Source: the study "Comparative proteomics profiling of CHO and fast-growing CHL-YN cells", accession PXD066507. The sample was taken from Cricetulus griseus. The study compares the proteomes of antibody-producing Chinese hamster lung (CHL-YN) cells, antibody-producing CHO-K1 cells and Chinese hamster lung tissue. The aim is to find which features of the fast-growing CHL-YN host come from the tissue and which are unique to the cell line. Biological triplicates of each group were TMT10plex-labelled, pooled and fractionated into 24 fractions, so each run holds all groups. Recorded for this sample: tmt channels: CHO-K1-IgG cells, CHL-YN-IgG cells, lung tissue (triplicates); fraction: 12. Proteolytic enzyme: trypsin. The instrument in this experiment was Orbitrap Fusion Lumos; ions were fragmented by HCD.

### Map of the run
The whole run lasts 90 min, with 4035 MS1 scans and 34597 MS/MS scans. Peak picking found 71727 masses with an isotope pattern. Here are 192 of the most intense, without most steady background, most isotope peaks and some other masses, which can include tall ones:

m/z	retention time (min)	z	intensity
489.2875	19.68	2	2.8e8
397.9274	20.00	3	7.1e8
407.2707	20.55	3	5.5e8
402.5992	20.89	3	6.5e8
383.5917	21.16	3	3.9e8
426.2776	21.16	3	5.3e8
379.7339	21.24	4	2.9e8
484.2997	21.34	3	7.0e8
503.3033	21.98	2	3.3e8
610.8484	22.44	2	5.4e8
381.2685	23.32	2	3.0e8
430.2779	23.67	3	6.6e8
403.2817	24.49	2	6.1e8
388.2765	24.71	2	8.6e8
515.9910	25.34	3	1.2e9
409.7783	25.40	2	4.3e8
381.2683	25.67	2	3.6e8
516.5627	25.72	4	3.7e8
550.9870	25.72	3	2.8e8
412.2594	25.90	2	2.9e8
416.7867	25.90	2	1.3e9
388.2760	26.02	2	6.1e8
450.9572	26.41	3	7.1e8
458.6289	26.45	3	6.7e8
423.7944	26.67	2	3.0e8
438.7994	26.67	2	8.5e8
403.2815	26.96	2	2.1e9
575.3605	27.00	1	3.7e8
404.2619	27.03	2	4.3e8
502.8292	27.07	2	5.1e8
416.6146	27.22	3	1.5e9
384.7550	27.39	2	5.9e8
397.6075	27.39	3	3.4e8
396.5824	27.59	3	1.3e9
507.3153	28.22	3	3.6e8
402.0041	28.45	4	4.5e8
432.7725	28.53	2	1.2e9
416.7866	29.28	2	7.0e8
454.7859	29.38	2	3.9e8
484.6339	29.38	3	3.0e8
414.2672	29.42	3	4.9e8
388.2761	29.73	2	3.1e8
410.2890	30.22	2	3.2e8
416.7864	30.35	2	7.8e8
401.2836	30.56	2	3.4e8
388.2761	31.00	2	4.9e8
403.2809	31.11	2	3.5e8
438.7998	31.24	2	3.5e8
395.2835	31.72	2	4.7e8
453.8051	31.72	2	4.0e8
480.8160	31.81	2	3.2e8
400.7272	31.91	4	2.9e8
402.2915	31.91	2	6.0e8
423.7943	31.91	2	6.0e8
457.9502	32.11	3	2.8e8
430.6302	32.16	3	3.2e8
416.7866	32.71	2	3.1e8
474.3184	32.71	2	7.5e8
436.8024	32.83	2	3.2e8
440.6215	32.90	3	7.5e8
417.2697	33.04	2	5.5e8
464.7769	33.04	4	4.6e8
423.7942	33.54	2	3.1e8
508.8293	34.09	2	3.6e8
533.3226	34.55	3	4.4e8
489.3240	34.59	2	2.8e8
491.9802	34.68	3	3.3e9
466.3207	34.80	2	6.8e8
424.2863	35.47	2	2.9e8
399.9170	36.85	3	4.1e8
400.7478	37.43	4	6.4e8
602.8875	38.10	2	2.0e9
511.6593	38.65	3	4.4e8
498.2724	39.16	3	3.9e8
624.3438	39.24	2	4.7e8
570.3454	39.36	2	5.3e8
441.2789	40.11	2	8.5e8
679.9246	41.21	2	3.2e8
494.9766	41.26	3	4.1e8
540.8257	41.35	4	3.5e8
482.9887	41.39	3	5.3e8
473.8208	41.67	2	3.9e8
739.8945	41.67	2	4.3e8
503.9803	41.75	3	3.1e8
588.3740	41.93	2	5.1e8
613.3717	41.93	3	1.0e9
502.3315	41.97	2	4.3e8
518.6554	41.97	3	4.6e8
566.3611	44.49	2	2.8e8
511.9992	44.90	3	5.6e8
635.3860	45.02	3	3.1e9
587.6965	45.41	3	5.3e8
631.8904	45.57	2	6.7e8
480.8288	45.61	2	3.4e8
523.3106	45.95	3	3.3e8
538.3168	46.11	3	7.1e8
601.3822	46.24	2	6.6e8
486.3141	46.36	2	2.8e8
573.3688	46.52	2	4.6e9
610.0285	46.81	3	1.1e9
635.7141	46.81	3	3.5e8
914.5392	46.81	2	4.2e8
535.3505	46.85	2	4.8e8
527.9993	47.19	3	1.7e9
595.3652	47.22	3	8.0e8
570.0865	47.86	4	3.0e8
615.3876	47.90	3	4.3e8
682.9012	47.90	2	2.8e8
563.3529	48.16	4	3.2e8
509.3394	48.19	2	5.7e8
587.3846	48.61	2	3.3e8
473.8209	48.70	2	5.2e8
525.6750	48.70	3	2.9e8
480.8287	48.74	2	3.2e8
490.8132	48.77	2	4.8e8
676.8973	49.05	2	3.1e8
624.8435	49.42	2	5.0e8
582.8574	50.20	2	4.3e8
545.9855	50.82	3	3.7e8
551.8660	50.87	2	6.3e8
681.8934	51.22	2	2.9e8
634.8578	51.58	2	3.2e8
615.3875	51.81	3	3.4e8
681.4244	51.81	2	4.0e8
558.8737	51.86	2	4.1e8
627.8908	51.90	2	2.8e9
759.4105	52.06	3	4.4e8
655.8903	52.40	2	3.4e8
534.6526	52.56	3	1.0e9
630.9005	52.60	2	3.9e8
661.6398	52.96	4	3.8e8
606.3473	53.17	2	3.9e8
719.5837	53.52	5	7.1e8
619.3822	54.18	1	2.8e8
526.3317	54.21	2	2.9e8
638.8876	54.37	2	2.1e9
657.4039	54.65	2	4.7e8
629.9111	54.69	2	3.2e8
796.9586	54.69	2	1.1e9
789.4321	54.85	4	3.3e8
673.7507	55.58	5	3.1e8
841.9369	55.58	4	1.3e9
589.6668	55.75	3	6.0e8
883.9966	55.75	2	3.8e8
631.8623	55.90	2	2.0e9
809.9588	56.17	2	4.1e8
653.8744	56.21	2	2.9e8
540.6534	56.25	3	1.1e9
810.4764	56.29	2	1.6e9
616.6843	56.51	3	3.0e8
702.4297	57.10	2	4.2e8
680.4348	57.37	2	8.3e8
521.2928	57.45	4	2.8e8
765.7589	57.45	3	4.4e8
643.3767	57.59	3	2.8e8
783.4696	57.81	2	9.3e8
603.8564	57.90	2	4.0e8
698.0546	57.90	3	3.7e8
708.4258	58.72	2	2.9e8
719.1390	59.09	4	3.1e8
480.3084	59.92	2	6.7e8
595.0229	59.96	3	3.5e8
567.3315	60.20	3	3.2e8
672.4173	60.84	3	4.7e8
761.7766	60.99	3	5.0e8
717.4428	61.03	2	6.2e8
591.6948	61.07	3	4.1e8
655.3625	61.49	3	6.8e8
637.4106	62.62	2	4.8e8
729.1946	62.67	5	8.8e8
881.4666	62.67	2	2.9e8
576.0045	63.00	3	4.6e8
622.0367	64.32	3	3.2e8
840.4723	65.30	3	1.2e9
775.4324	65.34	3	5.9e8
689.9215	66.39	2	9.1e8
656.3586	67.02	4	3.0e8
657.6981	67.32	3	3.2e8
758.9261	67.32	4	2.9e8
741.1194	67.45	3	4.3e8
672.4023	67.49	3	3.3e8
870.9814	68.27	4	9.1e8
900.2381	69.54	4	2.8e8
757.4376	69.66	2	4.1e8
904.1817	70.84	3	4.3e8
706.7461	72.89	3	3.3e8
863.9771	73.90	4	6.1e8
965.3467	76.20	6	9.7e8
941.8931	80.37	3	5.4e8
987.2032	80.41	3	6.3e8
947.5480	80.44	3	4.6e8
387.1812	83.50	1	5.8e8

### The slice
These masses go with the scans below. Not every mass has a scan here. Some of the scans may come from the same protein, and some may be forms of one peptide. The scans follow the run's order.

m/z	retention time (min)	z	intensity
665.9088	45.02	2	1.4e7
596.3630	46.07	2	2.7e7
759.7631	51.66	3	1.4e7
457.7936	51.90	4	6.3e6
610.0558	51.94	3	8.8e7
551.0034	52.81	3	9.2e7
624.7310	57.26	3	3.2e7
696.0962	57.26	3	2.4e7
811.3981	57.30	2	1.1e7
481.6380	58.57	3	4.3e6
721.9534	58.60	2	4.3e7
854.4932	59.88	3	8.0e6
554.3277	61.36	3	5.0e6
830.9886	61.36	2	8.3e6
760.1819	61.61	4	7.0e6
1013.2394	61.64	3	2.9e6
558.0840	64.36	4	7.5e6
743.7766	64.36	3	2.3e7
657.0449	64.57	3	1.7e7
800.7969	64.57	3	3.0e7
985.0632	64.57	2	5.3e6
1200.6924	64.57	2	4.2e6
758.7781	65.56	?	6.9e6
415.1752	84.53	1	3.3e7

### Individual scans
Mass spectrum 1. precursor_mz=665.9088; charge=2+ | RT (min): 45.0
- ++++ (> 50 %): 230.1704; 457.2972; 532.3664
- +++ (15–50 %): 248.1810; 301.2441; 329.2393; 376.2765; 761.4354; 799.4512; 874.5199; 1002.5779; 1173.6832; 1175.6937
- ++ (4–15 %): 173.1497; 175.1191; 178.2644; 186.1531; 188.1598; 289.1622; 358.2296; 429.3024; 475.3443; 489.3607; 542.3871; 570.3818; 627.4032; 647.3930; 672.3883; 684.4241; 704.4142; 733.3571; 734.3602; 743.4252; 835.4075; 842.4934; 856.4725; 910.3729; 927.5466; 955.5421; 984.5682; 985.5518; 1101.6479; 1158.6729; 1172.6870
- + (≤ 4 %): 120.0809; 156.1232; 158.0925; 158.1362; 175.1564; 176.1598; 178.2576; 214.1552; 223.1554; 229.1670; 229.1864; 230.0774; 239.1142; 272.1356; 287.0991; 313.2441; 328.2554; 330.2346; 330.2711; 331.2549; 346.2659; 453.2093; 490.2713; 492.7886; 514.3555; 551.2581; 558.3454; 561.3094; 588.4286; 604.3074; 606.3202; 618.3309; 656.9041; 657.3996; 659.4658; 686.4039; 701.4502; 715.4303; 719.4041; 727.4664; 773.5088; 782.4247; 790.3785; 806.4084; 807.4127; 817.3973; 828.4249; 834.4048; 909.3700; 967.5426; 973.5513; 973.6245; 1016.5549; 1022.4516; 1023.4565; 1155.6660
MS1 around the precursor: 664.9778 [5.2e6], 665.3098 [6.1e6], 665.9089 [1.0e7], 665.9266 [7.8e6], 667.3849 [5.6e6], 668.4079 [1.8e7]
Plausible peptides:
1. [+229.1629]-VQIGGDGVK[+229.1629] (confidence 99%)
Matched peaks:
230.1704,intact tag
457.2972,b2
532.3664,y3
376.2765,y1
761.4354,y6
329.2393,b1
799.4512,b6
301.2441,a1
874.5199,y7
1002.5779,y8
570.3818,b3
542.3871,a3
856.4725,b7
985.5518,y8-NH3
743.4252,y6-H2O
955.5421,b8
704.4142,y5
429.3024,a2
627.4032,b4
927.5466,a8
647.3930,y4
475.3443,y2
984.5682,y8-H2O
684.4241,b5
657.3996,prec-NH3++
656.9041,prec-H2O++
782.4247,b6-NH3
287.0991,int GGDG
492.7886,y8-H2O++
514.3555,y3-H2O
230.0774,int GGD
686.4039,y5-H2O

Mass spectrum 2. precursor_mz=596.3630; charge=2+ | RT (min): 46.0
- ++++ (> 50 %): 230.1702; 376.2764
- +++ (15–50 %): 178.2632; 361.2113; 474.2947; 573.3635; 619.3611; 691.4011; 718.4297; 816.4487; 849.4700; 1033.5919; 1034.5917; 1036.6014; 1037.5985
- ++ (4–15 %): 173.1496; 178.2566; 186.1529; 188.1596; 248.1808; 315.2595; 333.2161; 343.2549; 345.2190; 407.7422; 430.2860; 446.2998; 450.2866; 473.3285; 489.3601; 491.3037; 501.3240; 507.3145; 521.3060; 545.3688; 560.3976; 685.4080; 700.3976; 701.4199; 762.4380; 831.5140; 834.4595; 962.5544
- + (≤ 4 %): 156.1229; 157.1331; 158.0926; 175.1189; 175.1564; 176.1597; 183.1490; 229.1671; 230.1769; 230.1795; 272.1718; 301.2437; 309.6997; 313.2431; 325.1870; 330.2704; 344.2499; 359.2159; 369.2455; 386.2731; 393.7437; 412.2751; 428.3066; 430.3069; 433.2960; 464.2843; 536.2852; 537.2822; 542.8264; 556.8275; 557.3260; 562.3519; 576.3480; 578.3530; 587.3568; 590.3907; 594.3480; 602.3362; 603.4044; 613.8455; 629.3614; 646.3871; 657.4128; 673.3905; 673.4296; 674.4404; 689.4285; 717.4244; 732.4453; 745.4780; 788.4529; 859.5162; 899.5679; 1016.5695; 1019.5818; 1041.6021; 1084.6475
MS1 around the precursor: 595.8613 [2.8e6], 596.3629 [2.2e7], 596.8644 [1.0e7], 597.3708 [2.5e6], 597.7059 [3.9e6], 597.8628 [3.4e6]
Plausible peptides:
1. [+229.1629]-ISAPSMK[+229.1629] (confidence 99%)
Matched peaks:
230.1702,intact tag
376.2764,y1
691.4011,y4
816.4487,b6
849.4700,y6
430.2860,b2
343.2549,b1
315.2595,a1
501.3240,b3
473.3285,a3
762.4380,y5
507.3145,y2
685.4080,b5
594.3480,y3
657.4128,a5
587.3568,prec-H2O++
788.4529,a6
412.2751,b2-H2O
673.3905,y4-H2O

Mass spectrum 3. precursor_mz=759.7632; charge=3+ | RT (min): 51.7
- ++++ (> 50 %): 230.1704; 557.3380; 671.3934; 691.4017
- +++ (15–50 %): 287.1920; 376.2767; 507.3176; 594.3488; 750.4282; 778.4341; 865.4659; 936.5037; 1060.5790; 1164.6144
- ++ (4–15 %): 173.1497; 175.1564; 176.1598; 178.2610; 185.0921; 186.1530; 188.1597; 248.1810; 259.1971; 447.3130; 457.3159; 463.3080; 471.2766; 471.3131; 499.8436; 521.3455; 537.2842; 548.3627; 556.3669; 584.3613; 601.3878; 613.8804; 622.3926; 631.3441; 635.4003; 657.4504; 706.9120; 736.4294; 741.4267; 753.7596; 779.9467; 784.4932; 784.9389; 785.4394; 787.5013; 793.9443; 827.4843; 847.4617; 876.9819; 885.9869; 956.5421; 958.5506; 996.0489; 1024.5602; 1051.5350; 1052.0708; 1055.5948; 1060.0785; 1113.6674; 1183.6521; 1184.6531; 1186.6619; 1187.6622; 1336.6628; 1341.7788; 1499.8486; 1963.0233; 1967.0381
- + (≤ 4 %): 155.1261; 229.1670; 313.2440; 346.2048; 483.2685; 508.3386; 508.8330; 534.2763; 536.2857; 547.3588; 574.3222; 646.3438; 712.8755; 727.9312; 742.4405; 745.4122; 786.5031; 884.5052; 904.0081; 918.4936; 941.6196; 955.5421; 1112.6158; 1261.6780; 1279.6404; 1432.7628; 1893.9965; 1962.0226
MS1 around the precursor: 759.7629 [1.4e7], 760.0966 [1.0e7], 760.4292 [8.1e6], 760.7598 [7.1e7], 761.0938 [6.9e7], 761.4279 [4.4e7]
Plausible peptides:
1. [+229.1629]-GPSLK[+229.1629]GDLDASSPSMK[+229.1629] (confidence 99%)
Matched peaks:
230.1704,intact tag
671.3934,b9++
557.3380,b7++
691.4017,y4
936.5037,y7
376.2767,y1
778.4341,y5
1164.6144,y9
865.4659,y6
287.1920,b1
594.3488,y3
750.4282,b11++
507.3176,y2
706.9120,b10++
1341.7788,b9
793.9443,b12++
1336.6628,y11
785.4394,b12-H2O++ isotope
556.3669,a4
1113.6674,b7
584.3613,b4
996.0489,y15++
1051.5350,y8
784.9389,b12-H2O++
471.2766,b3
471.3131,b5++
259.1971,a1
885.9869,b14++
741.4267,b11-H2O++
753.7596,prec-H2O+++
613.8804,b8++
827.4843,int PSLK[+229.1629]GD
185.0921,int PS
847.4617,y12++
1499.8486,b11
876.9819,b14-H2O++
941.6196,b5
346.2048,y4++
1279.6404,y10
918.4936,y7-H2O
904.0081,y13++

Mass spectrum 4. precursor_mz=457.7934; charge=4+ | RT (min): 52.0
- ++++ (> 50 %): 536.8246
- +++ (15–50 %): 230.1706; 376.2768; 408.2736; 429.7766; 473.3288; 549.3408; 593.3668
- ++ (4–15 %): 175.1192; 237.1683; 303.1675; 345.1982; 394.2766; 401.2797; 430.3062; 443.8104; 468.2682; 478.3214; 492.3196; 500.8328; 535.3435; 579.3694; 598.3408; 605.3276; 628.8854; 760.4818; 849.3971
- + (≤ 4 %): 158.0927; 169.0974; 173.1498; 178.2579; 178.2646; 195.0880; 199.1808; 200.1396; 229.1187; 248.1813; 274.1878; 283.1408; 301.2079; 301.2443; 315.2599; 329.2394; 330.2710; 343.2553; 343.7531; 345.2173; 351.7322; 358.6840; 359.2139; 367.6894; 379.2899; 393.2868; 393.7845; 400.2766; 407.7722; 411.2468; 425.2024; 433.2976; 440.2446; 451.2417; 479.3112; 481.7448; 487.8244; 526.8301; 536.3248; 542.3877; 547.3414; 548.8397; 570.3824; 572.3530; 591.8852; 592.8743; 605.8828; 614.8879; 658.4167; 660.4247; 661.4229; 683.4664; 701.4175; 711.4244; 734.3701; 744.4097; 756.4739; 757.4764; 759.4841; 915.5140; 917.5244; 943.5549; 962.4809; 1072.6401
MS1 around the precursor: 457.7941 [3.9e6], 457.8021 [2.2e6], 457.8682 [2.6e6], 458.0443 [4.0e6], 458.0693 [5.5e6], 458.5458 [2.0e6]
Plausible peptides:
1. [+229.1629]-VK[+229.1629]GDVDLAVPK[+229.1629] (confidence 99%)
Matched peaks:
536.8246,b6++
473.3288,y2
230.1706,intact tag
429.7766,b4++
593.3668,b7++
376.2768,y1
237.1683,y2++
628.8854,b8++
1072.6401,b6
479.3112,b5++
329.2394,b1
343.7531,b2++
301.2443,a1
229.1187,int DL

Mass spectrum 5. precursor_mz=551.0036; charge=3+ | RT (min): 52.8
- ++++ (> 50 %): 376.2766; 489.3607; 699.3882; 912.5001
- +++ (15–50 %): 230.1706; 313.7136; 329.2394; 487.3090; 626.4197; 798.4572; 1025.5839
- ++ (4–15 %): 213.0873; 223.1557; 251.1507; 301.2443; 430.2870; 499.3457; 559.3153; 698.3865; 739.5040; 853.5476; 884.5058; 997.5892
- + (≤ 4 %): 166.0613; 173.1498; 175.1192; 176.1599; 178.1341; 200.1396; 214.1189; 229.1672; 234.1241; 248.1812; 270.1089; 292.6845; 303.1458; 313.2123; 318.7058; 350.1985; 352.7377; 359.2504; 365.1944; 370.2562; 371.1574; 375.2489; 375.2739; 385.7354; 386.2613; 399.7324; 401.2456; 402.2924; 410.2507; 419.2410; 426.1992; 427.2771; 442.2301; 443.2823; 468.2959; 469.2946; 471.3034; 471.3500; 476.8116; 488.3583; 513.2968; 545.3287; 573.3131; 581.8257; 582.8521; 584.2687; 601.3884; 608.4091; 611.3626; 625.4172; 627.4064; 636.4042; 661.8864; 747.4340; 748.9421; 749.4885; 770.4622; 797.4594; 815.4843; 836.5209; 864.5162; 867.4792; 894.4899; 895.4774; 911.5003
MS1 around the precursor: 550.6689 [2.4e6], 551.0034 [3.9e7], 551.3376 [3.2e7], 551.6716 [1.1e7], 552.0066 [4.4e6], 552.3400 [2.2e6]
Plausible peptides:
1. [+229.1629]-VTGPDVNLHLK[+229.1629] (confidence 99%)
Matched peaks:
699.3882,b5
489.3607,y2
376.2766,y1
912.5001,b7
626.4197,y3
798.4572,b6
230.1706,intact tag
313.7136,y3++
487.3090,b3
329.2394,b1
1025.5839,b8
430.2870,b2
251.1507,int LH
223.1557,int LH-CO
739.5040,y4
997.5892,a8
301.2443,a1
884.5058,a7
853.5476,y5
213.0873,int PD
214.1189,int VN
770.4622,a6
371.1574,int TGPD
270.1089,int GPD
370.2562,y4++
469.2946,b3-H2O
476.8116,y6++
661.8864,y10++
545.3287,prec-NH3+++
427.2771,y5++
365.1944,int NLH
581.8257,b9++
611.3626,y9++
471.3500,y2-H2O
426.1992,int PDVN
894.4899,b7-H2O
359.2504,y1-NH3
582.8521,y8++
608.4091,y3-H2O
468.2959,y6-NH3++
895.4774,b7-NH3
573.3131,b9-NH3++
836.5209,y5-NH3
442.2301,int DVNL
402.2924,a2

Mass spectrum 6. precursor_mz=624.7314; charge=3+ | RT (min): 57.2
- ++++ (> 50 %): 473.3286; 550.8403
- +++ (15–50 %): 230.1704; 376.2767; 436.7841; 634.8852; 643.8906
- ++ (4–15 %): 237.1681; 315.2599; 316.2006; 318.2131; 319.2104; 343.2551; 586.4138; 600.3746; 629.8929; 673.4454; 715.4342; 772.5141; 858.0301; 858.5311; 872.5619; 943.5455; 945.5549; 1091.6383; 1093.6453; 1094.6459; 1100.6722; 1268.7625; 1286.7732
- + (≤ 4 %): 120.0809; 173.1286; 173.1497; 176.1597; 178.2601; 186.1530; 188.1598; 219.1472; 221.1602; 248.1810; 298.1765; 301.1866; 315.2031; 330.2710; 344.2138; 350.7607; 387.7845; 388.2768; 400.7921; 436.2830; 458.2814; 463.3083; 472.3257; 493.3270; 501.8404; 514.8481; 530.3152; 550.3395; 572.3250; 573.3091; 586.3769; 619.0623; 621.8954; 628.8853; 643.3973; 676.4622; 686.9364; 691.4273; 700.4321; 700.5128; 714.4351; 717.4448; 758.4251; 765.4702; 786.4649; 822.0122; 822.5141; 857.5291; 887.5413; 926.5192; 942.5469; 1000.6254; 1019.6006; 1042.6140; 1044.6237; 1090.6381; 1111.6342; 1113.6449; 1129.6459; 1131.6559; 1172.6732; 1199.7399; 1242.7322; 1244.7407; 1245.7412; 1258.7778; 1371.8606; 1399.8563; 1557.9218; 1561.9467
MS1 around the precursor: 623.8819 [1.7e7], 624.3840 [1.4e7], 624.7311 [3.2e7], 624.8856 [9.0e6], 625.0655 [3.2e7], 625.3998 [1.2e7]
Plausible peptides:
1. [+229.1629]-IK[+229.1629]GDLDVSIPK[+229.1629] (confidence 99%)
Matched peaks:
473.3286,y2
550.8403,b6++
436.7841,b4++
230.1704,intact tag
643.8906,b8++
634.8852,b8-H2O++
376.2767,y1
600.3746,b7++
1100.6722,b6
673.4454,y4
1286.7732,b8
772.5141,y5
237.1681,y2++
343.2551,b1
872.5619,b4
1268.7625,b8-H2O
586.4138,y3
315.2599,a1
1199.7399,b7
1000.6254,y7
691.4273,b9-H2O++
493.3270,b5++
700.4321,b9++
887.5413,y6
1371.8606,a9
1258.7778,a8
350.7607,b2++
643.3973,int K[+229.1629]GDL
765.4702,y10++
700.5128,b2
1399.8563,b9
298.1765,int SIP
530.3152,int K[+229.1629]GD
619.0623,prec-NH3+++
1172.6732,y9

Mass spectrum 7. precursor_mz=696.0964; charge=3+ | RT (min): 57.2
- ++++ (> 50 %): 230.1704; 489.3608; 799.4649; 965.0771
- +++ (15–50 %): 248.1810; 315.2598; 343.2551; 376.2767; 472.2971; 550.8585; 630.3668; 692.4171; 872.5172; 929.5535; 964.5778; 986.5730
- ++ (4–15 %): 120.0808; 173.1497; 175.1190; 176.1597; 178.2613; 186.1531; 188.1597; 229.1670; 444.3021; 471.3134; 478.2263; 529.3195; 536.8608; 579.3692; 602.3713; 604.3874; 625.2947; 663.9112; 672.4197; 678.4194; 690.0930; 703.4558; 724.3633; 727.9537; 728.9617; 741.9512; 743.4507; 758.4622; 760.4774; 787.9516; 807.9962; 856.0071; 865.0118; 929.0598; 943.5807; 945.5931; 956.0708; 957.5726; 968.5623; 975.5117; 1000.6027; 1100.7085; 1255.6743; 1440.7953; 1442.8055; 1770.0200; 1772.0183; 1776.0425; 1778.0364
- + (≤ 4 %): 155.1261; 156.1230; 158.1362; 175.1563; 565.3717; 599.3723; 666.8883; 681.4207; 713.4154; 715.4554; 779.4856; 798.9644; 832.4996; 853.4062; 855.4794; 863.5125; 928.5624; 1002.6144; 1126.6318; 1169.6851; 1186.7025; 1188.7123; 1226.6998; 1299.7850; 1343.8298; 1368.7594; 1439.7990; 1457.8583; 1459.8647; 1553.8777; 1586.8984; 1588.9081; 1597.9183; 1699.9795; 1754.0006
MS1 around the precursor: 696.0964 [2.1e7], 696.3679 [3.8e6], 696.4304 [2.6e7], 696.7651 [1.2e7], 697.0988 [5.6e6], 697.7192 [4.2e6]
Plausible peptides:
1. [+229.1629]-IEGTLK[+229.1629]GPEVDLK[+229.1629] (confidence 99%)
Matched peaks:
230.1704,intact tag
489.3608,y2
799.4649,b11++
986.5730,y7
376.2767,y1
343.2551,b1
929.5535,y6
692.4171,b9++
550.8585,b6++
315.2598,a1
872.5172,y12++
472.2971,b2
630.3668,b4
604.3874,y3
703.4558,y4
807.9962,y11++
579.3692,b7++
663.9112,y8-NH3++
743.4507,b5
672.4197,y8++
690.0930,prec-H2O+++
741.9512,b10++
856.0071,b12++
529.3195,b3
728.9617,y9++
444.3021,a2
968.5623,y7-H2O
1100.7085,b6
602.3713,a4
863.5125,y12-H2O++
832.4996,y5
715.4554,a5
779.4856,y10++
1597.9183,b11
1343.8298,y8

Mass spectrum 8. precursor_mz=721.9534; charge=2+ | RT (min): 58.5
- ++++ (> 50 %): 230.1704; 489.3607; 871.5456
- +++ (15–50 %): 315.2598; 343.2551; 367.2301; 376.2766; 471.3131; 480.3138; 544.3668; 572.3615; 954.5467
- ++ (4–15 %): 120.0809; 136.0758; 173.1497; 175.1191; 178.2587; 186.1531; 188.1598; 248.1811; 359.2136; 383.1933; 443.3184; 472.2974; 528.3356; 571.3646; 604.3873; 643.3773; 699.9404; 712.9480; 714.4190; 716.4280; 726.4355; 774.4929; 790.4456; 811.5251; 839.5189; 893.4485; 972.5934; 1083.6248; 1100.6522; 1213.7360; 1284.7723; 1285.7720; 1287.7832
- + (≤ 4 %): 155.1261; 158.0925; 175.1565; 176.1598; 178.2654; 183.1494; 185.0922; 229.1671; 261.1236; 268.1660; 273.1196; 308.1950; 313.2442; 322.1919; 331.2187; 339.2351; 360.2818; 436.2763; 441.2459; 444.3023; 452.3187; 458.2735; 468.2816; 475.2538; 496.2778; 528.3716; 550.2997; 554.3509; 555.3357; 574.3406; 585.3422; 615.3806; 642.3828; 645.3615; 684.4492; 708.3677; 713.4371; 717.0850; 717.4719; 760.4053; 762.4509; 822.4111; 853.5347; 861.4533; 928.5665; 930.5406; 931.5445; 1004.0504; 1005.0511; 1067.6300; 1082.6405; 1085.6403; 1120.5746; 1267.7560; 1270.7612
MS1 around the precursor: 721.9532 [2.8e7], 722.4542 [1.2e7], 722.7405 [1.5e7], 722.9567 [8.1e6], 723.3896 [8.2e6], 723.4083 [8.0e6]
Plausible peptides:
1. [+229.1629]-LQTPGLDLK[+229.1629] (confidence 99%)
Matched peaks:
230.1704,intact tag
871.5456,y6
489.3607,y2
471.3131,b2
343.2551,b1
572.3615,b3
376.2766,y1
954.5467,b7
315.2598,a1
544.3668,a3
972.5934,y7
604.3873,y3
383.1933,int PGLD
774.4929,y5
443.3184,a2
1083.6248,y8-NH3
1100.6522,y8
726.4355,b5
811.5251,a6
712.9480,prec-H2O++
839.5189,b6
1067.6300,b8
717.4719,y4
1082.6405,y8-H2O
496.2778,int PGLDL
554.3509,b3-H2O
853.5347,y6-H2O
436.2763,y6++
713.4371,prec-NH3++
555.3357,b3-NH3
268.1660,int PGL

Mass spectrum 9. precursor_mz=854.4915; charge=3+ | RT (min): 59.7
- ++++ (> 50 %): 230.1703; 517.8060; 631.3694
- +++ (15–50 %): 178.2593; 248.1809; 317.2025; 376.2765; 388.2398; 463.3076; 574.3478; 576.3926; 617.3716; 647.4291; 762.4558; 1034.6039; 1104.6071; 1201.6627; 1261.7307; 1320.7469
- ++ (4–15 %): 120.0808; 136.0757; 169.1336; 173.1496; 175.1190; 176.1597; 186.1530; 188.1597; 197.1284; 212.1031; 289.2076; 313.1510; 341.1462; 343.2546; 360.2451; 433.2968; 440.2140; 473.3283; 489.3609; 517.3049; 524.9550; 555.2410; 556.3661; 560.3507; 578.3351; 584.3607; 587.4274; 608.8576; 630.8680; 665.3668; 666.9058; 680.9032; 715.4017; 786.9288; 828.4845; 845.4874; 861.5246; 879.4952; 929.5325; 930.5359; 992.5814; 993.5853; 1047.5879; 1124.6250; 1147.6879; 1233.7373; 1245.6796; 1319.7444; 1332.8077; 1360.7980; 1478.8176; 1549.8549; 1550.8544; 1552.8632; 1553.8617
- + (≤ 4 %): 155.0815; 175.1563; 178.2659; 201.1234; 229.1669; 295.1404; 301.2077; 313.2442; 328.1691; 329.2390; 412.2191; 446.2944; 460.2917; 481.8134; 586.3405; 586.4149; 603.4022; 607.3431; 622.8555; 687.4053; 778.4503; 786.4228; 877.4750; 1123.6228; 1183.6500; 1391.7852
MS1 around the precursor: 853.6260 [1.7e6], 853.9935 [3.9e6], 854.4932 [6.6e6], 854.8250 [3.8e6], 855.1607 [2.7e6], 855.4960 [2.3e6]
Plausible peptides:
1. [+229.1629]-K[+229.1629]QGFDLNVPGGEVDASLK[+229.1629] (confidence 99%)
Matched peaks:
230.1703,intact tag
631.3694,b7++
517.8060,b5++
376.2765,y1
1201.6627,y10
1261.7307,b7
647.4291,y4
574.3478,b6++
762.4558,y5
1034.6039,b5
576.3926,y3
1104.6071,y9
489.3609,y2
341.1462,int PGGE
120.0808,F immonium
861.5246,y6
680.9032,b8++
212.1031,int PGG
587.4274,b1
197.1284,int VP
555.2410,int PGGEVD
1047.5879,y8
1233.7373,a7
1332.8077,a8
1147.6879,b6
169.1336,int VP-CO
440.2140,int PGGEV
1360.7980,b8
155.0815,int PG
201.1234,int SL
622.8555,b7-NH3++
1183.6500,y10-H2O
460.2917,b4++

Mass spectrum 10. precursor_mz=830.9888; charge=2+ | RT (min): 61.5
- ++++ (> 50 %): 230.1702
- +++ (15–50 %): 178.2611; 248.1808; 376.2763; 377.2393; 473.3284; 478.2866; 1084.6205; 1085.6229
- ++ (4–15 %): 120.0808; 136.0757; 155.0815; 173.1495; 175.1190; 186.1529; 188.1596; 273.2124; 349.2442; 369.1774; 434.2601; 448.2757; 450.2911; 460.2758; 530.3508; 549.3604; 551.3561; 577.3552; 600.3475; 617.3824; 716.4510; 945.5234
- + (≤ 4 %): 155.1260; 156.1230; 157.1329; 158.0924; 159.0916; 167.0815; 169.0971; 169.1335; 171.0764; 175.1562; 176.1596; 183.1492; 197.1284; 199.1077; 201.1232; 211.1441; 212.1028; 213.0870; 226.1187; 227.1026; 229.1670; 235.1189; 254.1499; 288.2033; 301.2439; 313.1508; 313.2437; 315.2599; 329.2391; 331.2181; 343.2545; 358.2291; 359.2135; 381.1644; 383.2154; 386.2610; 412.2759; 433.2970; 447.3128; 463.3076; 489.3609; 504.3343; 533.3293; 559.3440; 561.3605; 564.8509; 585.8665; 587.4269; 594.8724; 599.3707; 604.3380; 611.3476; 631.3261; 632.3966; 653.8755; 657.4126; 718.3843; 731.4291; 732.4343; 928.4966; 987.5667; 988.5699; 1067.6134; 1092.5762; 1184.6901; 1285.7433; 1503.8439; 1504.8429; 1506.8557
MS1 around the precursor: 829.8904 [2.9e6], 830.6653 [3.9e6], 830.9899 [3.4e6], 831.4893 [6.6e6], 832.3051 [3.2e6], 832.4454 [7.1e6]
Plausible peptides:
1. [+229.1629]-FTVPGVDVSGPK[+229.1629] (confidence 99%)
Matched peaks:
230.1702,intact tag
478.2866,b2
376.2763,y1
473.3284,y2
377.2393,b1
1084.6205,y9
577.3552,b3
617.3824,y4
530.3508,y3
120.0808,F immonium
549.3604,a3
716.4510,y5
349.2442,a1
369.1774,int PGVD
945.5234,b7
450.2911,a2
460.2758,b2-H2O
559.3440,b3-H2O
988.5699,y8 isotope
987.5667,y8
731.4291,b5
254.1499,int VPG
599.3707,y4-H2O

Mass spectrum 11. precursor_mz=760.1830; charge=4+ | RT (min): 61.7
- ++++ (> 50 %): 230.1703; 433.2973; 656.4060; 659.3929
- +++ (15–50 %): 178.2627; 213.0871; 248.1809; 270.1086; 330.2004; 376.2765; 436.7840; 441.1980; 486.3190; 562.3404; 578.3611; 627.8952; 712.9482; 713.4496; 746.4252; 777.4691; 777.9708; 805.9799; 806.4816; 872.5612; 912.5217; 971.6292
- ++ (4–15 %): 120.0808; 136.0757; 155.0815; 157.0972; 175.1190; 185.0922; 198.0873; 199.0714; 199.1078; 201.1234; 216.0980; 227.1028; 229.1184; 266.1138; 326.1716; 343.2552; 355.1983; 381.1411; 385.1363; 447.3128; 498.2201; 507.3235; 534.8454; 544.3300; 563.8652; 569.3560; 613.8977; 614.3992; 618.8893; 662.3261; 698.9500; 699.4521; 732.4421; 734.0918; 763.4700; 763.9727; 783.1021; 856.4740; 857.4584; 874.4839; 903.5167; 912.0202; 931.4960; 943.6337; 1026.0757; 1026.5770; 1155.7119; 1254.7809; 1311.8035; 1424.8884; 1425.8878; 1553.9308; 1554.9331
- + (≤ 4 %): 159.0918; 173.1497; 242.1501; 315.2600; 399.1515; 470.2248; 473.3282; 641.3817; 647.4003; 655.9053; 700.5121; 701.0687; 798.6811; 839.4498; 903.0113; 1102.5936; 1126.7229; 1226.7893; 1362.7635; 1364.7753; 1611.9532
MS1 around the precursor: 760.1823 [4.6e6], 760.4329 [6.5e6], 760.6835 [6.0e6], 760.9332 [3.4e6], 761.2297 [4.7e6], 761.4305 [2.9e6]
Plausible peptides:
1. [+229.1629]-IK[+229.1629]GDVPSVGLEGPDIDLQSPEGK[+229.1629] (confidence 99%)
Matched peaks:
659.3929,y4
656.4060,b9++
230.1703,intact tag
433.2973,y2
746.4252,y5
436.7840,b4++
777.9708,b11++ isotope
872.5612,b4
713.4496,b10++ isotope
777.4691,b11++
562.3404,y3
578.3611,b7++
712.9482,b10++
376.2765,y1
971.6292,b5
270.1086,int GPD
330.2004,y4++
627.8952,b8++
213.0871,int PD
806.4816,b12++ isotope
486.3190,b5++
441.1980,int PDID
805.9799,b12++
201.1234,int DI-CO
857.4584,y6-NH3
912.0202,b14++
874.4839,y6
1311.8035,b9
1554.9331,b11 isotope
199.1078,int PE-CO
227.1028,int PE
534.8454,b6++
1254.7809,b8
618.8893,b8-H2O++
185.0922,int PS
903.5167,b14-H2O++ isotope
1155.7119,b7
343.2552,b1
229.1184,int DI
1425.8878,b10 isotope
569.3560,b7-H2O++
1424.8884,b10
544.3300,y3-H2O
1553.9308,b11
943.6337,a5
326.1716,int PDI
155.0815,int GP
1026.0757,b16++
216.0980,int QS
856.4740,y6-H2O
157.0972,int VG
198.0873,int QS-H2O
1102.5936,y8
903.0113,b14-H2O++
641.3817,y4-H2O
242.1501,int LQ
399.1515,int EGPD
700.5121,b2
647.4003,b9-H2O++
315.2600,a1
1226.7893,a8

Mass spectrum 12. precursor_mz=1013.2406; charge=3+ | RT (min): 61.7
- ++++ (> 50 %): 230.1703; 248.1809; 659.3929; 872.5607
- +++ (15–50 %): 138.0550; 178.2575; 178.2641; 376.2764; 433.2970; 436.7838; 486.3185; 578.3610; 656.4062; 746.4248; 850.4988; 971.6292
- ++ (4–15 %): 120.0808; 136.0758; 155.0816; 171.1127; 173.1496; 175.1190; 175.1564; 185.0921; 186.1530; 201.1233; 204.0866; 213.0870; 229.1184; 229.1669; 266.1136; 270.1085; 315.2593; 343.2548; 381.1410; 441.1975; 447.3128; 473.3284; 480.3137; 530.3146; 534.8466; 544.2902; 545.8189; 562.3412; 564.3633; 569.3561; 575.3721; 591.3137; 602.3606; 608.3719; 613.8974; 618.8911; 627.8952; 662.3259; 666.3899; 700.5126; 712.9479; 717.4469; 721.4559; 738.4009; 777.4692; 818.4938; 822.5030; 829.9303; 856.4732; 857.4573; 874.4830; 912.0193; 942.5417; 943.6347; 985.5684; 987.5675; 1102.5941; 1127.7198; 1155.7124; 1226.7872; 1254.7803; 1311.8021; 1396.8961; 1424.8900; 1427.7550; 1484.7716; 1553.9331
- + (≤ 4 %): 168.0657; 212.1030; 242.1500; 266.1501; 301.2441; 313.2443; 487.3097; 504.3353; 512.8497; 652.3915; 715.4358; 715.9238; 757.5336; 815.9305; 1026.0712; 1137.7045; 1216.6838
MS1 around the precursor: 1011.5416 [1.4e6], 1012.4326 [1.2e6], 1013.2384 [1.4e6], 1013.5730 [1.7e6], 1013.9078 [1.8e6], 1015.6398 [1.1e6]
The same neutral mass as scan 11, at another charge and at about the same time. Shared peaks include that scan's b16++, y1, y2, y3, y4, y5, y6 and y8.
Plausible peptides:
1. [+229.1629]-IK[+229.1629]GDVPSVGLEGPDIDLQSPEGK[+229.1629] (confidence 99%)
Matched peaks:
230.1703,intact tag
659.3929,y4
872.5607,b4
436.7838,b4++
746.4248,y5
656.4062,b9++
578.3610,b7++
376.2764,y1
971.6292,b5
433.2970,y2
486.3185,b5++
857.4573,y6-NH3
987.5675,y7
1102.5941,y8
1311.8021,b9
343.2548,b1
874.4830,y6
270.1085,int GPD
1155.7124,b7
213.0870,int PD
712.9479,b10++
627.8952,b8++
441.1975,int PDID
534.8466,b6++
943.6347,a5
700.5126,b2
315.2593,a1
777.4692,b11++
185.0921,int PS
562.3412,y3
569.3561,b7-H2O++
1254.7803,b8
1226.7872,a8
1553.9331,b11
1127.7198,a7
155.0816,int GP
201.1233,int DI-CO
912.0193,b14++
856.4732,y6-H2O
618.8911,b8-H2O++
1484.7716,y12
1396.8961,a10
1427.7550,y11
1424.8900,b10
530.3146,int K[+229.1629]GD
171.1127,int GL
229.1184,int DI
1137.7045,b7-H2O
1026.0712,b16++
757.5336,b3
242.1500,int LQ

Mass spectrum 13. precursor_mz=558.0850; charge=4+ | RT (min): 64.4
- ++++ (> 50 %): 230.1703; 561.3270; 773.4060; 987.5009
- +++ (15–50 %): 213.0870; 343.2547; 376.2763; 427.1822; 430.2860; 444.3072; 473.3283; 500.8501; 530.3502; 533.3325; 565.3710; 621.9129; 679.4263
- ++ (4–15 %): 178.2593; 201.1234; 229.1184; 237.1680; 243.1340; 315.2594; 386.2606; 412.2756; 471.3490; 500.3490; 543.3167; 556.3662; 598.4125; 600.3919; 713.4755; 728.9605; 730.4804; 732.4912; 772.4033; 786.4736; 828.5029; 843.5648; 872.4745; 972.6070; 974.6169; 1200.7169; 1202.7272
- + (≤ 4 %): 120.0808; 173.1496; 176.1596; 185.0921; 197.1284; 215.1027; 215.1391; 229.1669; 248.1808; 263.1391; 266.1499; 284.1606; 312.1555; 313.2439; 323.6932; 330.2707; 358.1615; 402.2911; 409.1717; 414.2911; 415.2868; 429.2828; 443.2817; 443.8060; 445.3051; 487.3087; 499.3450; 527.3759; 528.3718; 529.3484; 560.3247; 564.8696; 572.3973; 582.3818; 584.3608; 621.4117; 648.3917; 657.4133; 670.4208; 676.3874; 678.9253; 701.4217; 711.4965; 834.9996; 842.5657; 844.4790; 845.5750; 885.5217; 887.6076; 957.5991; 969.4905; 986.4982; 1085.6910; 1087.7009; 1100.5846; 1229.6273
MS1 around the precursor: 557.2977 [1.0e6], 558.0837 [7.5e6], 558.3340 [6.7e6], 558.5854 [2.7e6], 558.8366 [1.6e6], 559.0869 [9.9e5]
Plausible peptides:
1. [+229.1629]-ISMPDVDLELK[+229.1629]GPK[+229.1629] (confidence 99%)
Matched peaks:
773.4060,b5
561.3270,b3
987.5009,b7
230.1703,intact tag
530.3502,y3
565.3710,y6++
500.8501,y5++
444.3072,y4++
679.4263,y8++
430.2860,b2
621.9129,y7++
473.3283,y2
213.0870,int PD
376.2763,y1
427.1822,int PDVD
343.2547,b1
533.3325,a3
600.3919,int ELK[+229.1629]
556.3662,y6-H2O++
201.1234,int DL-CO
543.3167,b3-H2O
728.9605,y9++
315.2594,a1
872.4745,b6
471.3490,int LK[+229.1629]
412.2756,b2-H2O
237.1680,y2++
713.4755,int LELK[+229.1629]
243.1340,int LE
786.4736,y10++
229.1184,int DL
670.4208,y8-H2O++
215.1027,int DV
215.1391,int LE-CO
312.1555,int PDV
969.4905,b7-H2O
185.0921,int PD-CO
657.4133,int ELK[+229.1629]G
887.6076,y4
402.2911,a2
528.3718,int LK[+229.1629]G
358.1615,int DLE
1229.6273,b9
1100.5846,b8
582.3818,int ELK[+229.1629]-H2O
415.2868,int K[+229.1629]G
834.9996,y11++
844.4790,a6

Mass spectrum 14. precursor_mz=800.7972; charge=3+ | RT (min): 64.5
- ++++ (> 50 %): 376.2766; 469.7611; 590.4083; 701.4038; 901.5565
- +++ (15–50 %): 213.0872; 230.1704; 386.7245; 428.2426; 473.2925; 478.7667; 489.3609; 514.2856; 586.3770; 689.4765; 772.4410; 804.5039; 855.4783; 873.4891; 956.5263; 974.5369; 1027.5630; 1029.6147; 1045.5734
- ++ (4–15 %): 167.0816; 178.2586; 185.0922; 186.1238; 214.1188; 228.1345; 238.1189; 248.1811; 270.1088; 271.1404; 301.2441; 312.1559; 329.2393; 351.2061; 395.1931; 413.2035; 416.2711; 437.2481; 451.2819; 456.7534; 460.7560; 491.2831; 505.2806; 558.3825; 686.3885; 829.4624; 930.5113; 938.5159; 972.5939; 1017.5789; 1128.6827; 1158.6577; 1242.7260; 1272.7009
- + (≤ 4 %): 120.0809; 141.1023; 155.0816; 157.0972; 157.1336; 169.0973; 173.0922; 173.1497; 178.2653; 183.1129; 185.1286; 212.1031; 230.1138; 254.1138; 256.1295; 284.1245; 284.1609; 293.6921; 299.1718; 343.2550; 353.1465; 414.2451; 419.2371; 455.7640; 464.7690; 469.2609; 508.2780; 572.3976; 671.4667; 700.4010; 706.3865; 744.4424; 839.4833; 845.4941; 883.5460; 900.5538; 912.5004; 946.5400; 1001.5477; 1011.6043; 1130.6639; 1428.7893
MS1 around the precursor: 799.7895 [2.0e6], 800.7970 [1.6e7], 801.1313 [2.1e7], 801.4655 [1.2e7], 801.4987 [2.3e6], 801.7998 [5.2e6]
Plausible peptides:
1. [+229.1629]-VSGIDATTALNVGAPDVTLK[+229.1629] (confidence 99%)
Matched peaks:
701.4038,b5
901.5565,y6
376.2766,y1
590.4083,y3
772.4410,b6
1029.6147,y8
689.4765,y4
230.1704,intact tag
489.3609,y2
1045.5734,b9
213.0872,int PD
586.3770,b4
873.4891,b7
956.5263,b8-H2O
974.5369,b8
855.4783,b7-H2O
1027.5630,b9-H2O
473.2925,b3
804.5039,y5
185.0922,int PD-CO
329.2393,b1
312.1559,int PDV
1158.6577,b10
1272.7009,b11
214.1188,int NV
228.1345,int LN
972.5939,y7
558.3825,a4
416.2711,b2
186.1238,int NV-CO
1128.6827,y9
1242.7260,y10
413.2035,int PDVT
451.2819,y6++
271.1404,int NVG
301.2441,a1
1017.5789,a9
883.5460,y6-H2O
845.4941,a7
173.0922,int AT
157.1336,int AL-CO
299.1718,int ALN
946.5400,a8
185.1286,int AL
1428.7893,b13
155.0816,int AT-H2O
744.4424,a6
284.1245,int APD
157.0972,int VG
572.3976,y3-H2O
1011.6043,y8-H2O
1130.6639,a10
671.4667,y4-H2O
141.1023,int AP-CO
169.0973,int AP

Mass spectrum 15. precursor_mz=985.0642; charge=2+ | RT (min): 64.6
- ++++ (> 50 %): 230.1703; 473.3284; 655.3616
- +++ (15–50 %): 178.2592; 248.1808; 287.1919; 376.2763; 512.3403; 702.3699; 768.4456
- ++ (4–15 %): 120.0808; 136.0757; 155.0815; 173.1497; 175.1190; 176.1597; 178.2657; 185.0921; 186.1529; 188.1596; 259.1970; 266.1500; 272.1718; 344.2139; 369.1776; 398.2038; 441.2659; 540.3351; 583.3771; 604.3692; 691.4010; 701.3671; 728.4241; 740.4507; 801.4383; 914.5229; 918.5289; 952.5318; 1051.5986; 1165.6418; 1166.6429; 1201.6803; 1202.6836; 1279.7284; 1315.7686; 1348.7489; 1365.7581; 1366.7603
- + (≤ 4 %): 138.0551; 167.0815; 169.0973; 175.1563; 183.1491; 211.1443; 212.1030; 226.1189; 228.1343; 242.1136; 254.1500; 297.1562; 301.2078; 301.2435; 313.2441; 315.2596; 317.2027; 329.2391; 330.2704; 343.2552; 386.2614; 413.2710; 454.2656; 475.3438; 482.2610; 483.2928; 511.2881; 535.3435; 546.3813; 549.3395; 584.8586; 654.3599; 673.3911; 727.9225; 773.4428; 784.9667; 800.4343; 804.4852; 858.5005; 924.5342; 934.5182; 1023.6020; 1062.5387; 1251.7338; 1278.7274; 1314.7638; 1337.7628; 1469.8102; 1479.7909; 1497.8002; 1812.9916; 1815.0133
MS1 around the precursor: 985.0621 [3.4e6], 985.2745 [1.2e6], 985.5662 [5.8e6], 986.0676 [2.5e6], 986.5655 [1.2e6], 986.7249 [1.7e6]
Plausible peptides:
1. [+229.1629]-GPGVDLPSVNLSMPK[+229.1629] (confidence 99%)
Matched peaks:
230.1703,intact tag
655.3616,b5
473.3284,y2
768.4456,b6
376.2763,y1
287.1919,b1
512.3403,a4
540.3351,b4
1166.6429,b10 isotope
604.3692,y3
691.4010,y4
441.2659,b3
1165.6418,b10
952.5318,b8
369.1776,int PGVD
398.2038,int PSVN
259.1970,a1
1201.6803,y9
740.4507,a6
918.5289,y6
1051.5986,b9
185.0921,int PS
155.0815,int PG
1279.7284,b11 isotope
1365.7581,b12
167.0815,int PS-H2O
1023.6020,a9
1278.7274,b11
934.5182,b8-H2O
183.1491,int LP-CO
511.2881,int PSVNL
804.4852,y5
924.5342,a8
228.1343,int NL
211.1443,int LP
413.2710,a3
1314.7638,y10
673.3911,y4-H2O
1337.7628,a12
482.2610,int PGVDL
254.1500,int PGV

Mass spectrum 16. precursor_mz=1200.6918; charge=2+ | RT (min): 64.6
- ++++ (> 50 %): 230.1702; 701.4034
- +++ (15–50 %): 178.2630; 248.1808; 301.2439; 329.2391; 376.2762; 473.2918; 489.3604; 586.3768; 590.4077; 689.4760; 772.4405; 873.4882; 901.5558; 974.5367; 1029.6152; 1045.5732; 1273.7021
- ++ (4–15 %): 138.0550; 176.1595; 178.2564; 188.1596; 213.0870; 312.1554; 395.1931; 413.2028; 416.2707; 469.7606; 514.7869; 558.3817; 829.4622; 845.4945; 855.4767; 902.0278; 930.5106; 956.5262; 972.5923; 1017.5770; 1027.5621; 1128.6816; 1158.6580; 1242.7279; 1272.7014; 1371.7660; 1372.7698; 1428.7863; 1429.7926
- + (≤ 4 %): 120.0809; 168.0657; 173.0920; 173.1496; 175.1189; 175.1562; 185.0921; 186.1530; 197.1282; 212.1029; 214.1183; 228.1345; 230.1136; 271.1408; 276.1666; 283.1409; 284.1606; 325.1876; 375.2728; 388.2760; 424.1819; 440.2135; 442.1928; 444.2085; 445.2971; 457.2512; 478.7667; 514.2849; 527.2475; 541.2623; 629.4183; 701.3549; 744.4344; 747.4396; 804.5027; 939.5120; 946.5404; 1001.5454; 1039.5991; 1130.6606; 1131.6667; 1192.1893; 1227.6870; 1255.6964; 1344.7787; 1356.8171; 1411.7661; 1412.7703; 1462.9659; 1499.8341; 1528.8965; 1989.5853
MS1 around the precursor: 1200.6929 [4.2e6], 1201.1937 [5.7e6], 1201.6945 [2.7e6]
The same neutral mass as scan 14, at another charge and at about the same time. Shared peaks include scan 14's y3, y4, y5, y6, y7, y8, y9 and y10.
Plausible peptides:
1. [+229.1629]-VSGIDATTALNVGAPDVTLK[+229.1629] (confidence 99%)
Matched peaks:
230.1702,intact tag
701.4034,b5
376.2762,y1
901.5558,y6
689.4760,y4
329.2391,b1
473.2918,b3
590.4077,y3
489.3604,y2
301.2439,a1
1045.5732,b9
873.4882,b7
772.4405,b6
974.5367,b8
586.3768,b4
1029.6152,y8
1273.7021,b11 isotope
558.3817,a4
416.2707,b2
1158.6580,b10
1272.7014,b11
213.0870,int PD
1027.5621,b9-H2O
972.5923,y7
956.5262,b8-H2O
1429.7926,b13 isotope
312.1554,int PDV
1372.7698,b12 isotope
1371.7660,b12
1428.7863,b13
1242.7279,y10
1128.6816,y9
413.2028,int PDVT
845.4945,a7
855.4767,b7-H2O
1017.5770,a9
946.5404,a8
185.0921,int PD-CO
804.5027,y5
1499.8341,b14
173.0920,int AT
388.2760,a2
445.2971,a3
1412.7703,b13-NH3 isotope
228.1345,int LN
214.1183,int NV
1411.7661,b13-NH3
1192.1893,prec-NH3++
1131.6667,a10 isotope
325.1876,int VGAP
1130.6606,a10
271.1408,int NVG

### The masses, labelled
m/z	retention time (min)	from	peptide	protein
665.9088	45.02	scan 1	[+229.1629]-VQIGGDGVK[+229.1629]	Ahnak
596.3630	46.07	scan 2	[+229.1629]-ISAPSMK[+229.1629]	Ahnak
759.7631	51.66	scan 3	[+229.1629]-GPSLK[+229.1629]GDLDASSPSMK[+229.1629]	Ahnak
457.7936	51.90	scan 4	[+229.1629]-VK[+229.1629]GDVDLAVPK[+229.1629]	Ahnak
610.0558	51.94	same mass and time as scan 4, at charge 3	[+229.1629]-VK[+229.1629]GDVDLAVPK[+229.1629]	Ahnak
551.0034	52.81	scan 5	[+229.1629]-VTGPDVNLHLK[+229.1629]	Ahnak
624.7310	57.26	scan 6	[+229.1629]-IK[+229.1629]GDLDVSIPK[+229.1629]	Ahnak
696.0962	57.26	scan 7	[+229.1629]-IEGTLK[+229.1629]GPEVDLK[+229.1629]	Ahnak
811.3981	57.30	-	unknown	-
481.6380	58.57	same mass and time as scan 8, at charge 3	[+229.1629]-LQTPGLDLK[+229.1629]	Ahnak
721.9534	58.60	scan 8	[+229.1629]-LQTPGLDLK[+229.1629]	Ahnak
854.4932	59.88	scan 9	[+229.1629]-K[+229.1629]QGFDLNVPGGEVDASLK[+229.1629]	Ahnak
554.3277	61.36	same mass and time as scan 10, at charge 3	[+229.1629]-FTVPGVDVSGPK[+229.1629]	Ahnak
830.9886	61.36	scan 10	[+229.1629]-FTVPGVDVSGPK[+229.1629]	Ahnak
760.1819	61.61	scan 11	[+229.1629]-IK[+229.1629]GDVPSVGLEGPDIDLQSPEGK[+229.1629]	Ahnak
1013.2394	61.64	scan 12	[+229.1629]-IK[+229.1629]GDVPSVGLEGPDIDLQSPEGK[+229.1629]	Ahnak
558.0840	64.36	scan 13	[+229.1629]-ISMPDVDLELK[+229.1629]GPK[+229.1629]	Ahnak
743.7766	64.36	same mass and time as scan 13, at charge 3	[+229.1629]-ISMPDVDLELK[+229.1629]GPK[+229.1629]	Ahnak
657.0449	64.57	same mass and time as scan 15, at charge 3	[+229.1629]-GPGVDLPSVNLSMPK[+229.1629]	Ahnak
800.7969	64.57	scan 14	[+229.1629]-VSGIDATTALNVGAPDVTLK[+229.1629]	Ahnak
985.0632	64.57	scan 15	[+229.1629]-GPGVDLPSVNLSMPK[+229.1629]	Ahnak
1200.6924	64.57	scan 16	[+229.1629]-VSGIDATTALNVGAPDVTLK[+229.1629]	Ahnak
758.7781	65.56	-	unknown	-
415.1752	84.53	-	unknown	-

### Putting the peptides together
- Scans 1, 2, 3, 4, 5, 6, 7, 8, 9, 10, 11, 12, 13, 14, 15 and 16: 14 peptides of Neuroblast differentiation-associated protein AHNAK isoform X20 (Ahnak, A0A9J7GVT0). These scans cover residues 4154-4164, 4214-4224, 4528-4541, 4553-4565, 4595-4605, 4719-4736, 4823-4834, 4888-4910, 4921-4927, 4962-4976, 4988-5012 and 5018-5046 of its 5551 residues.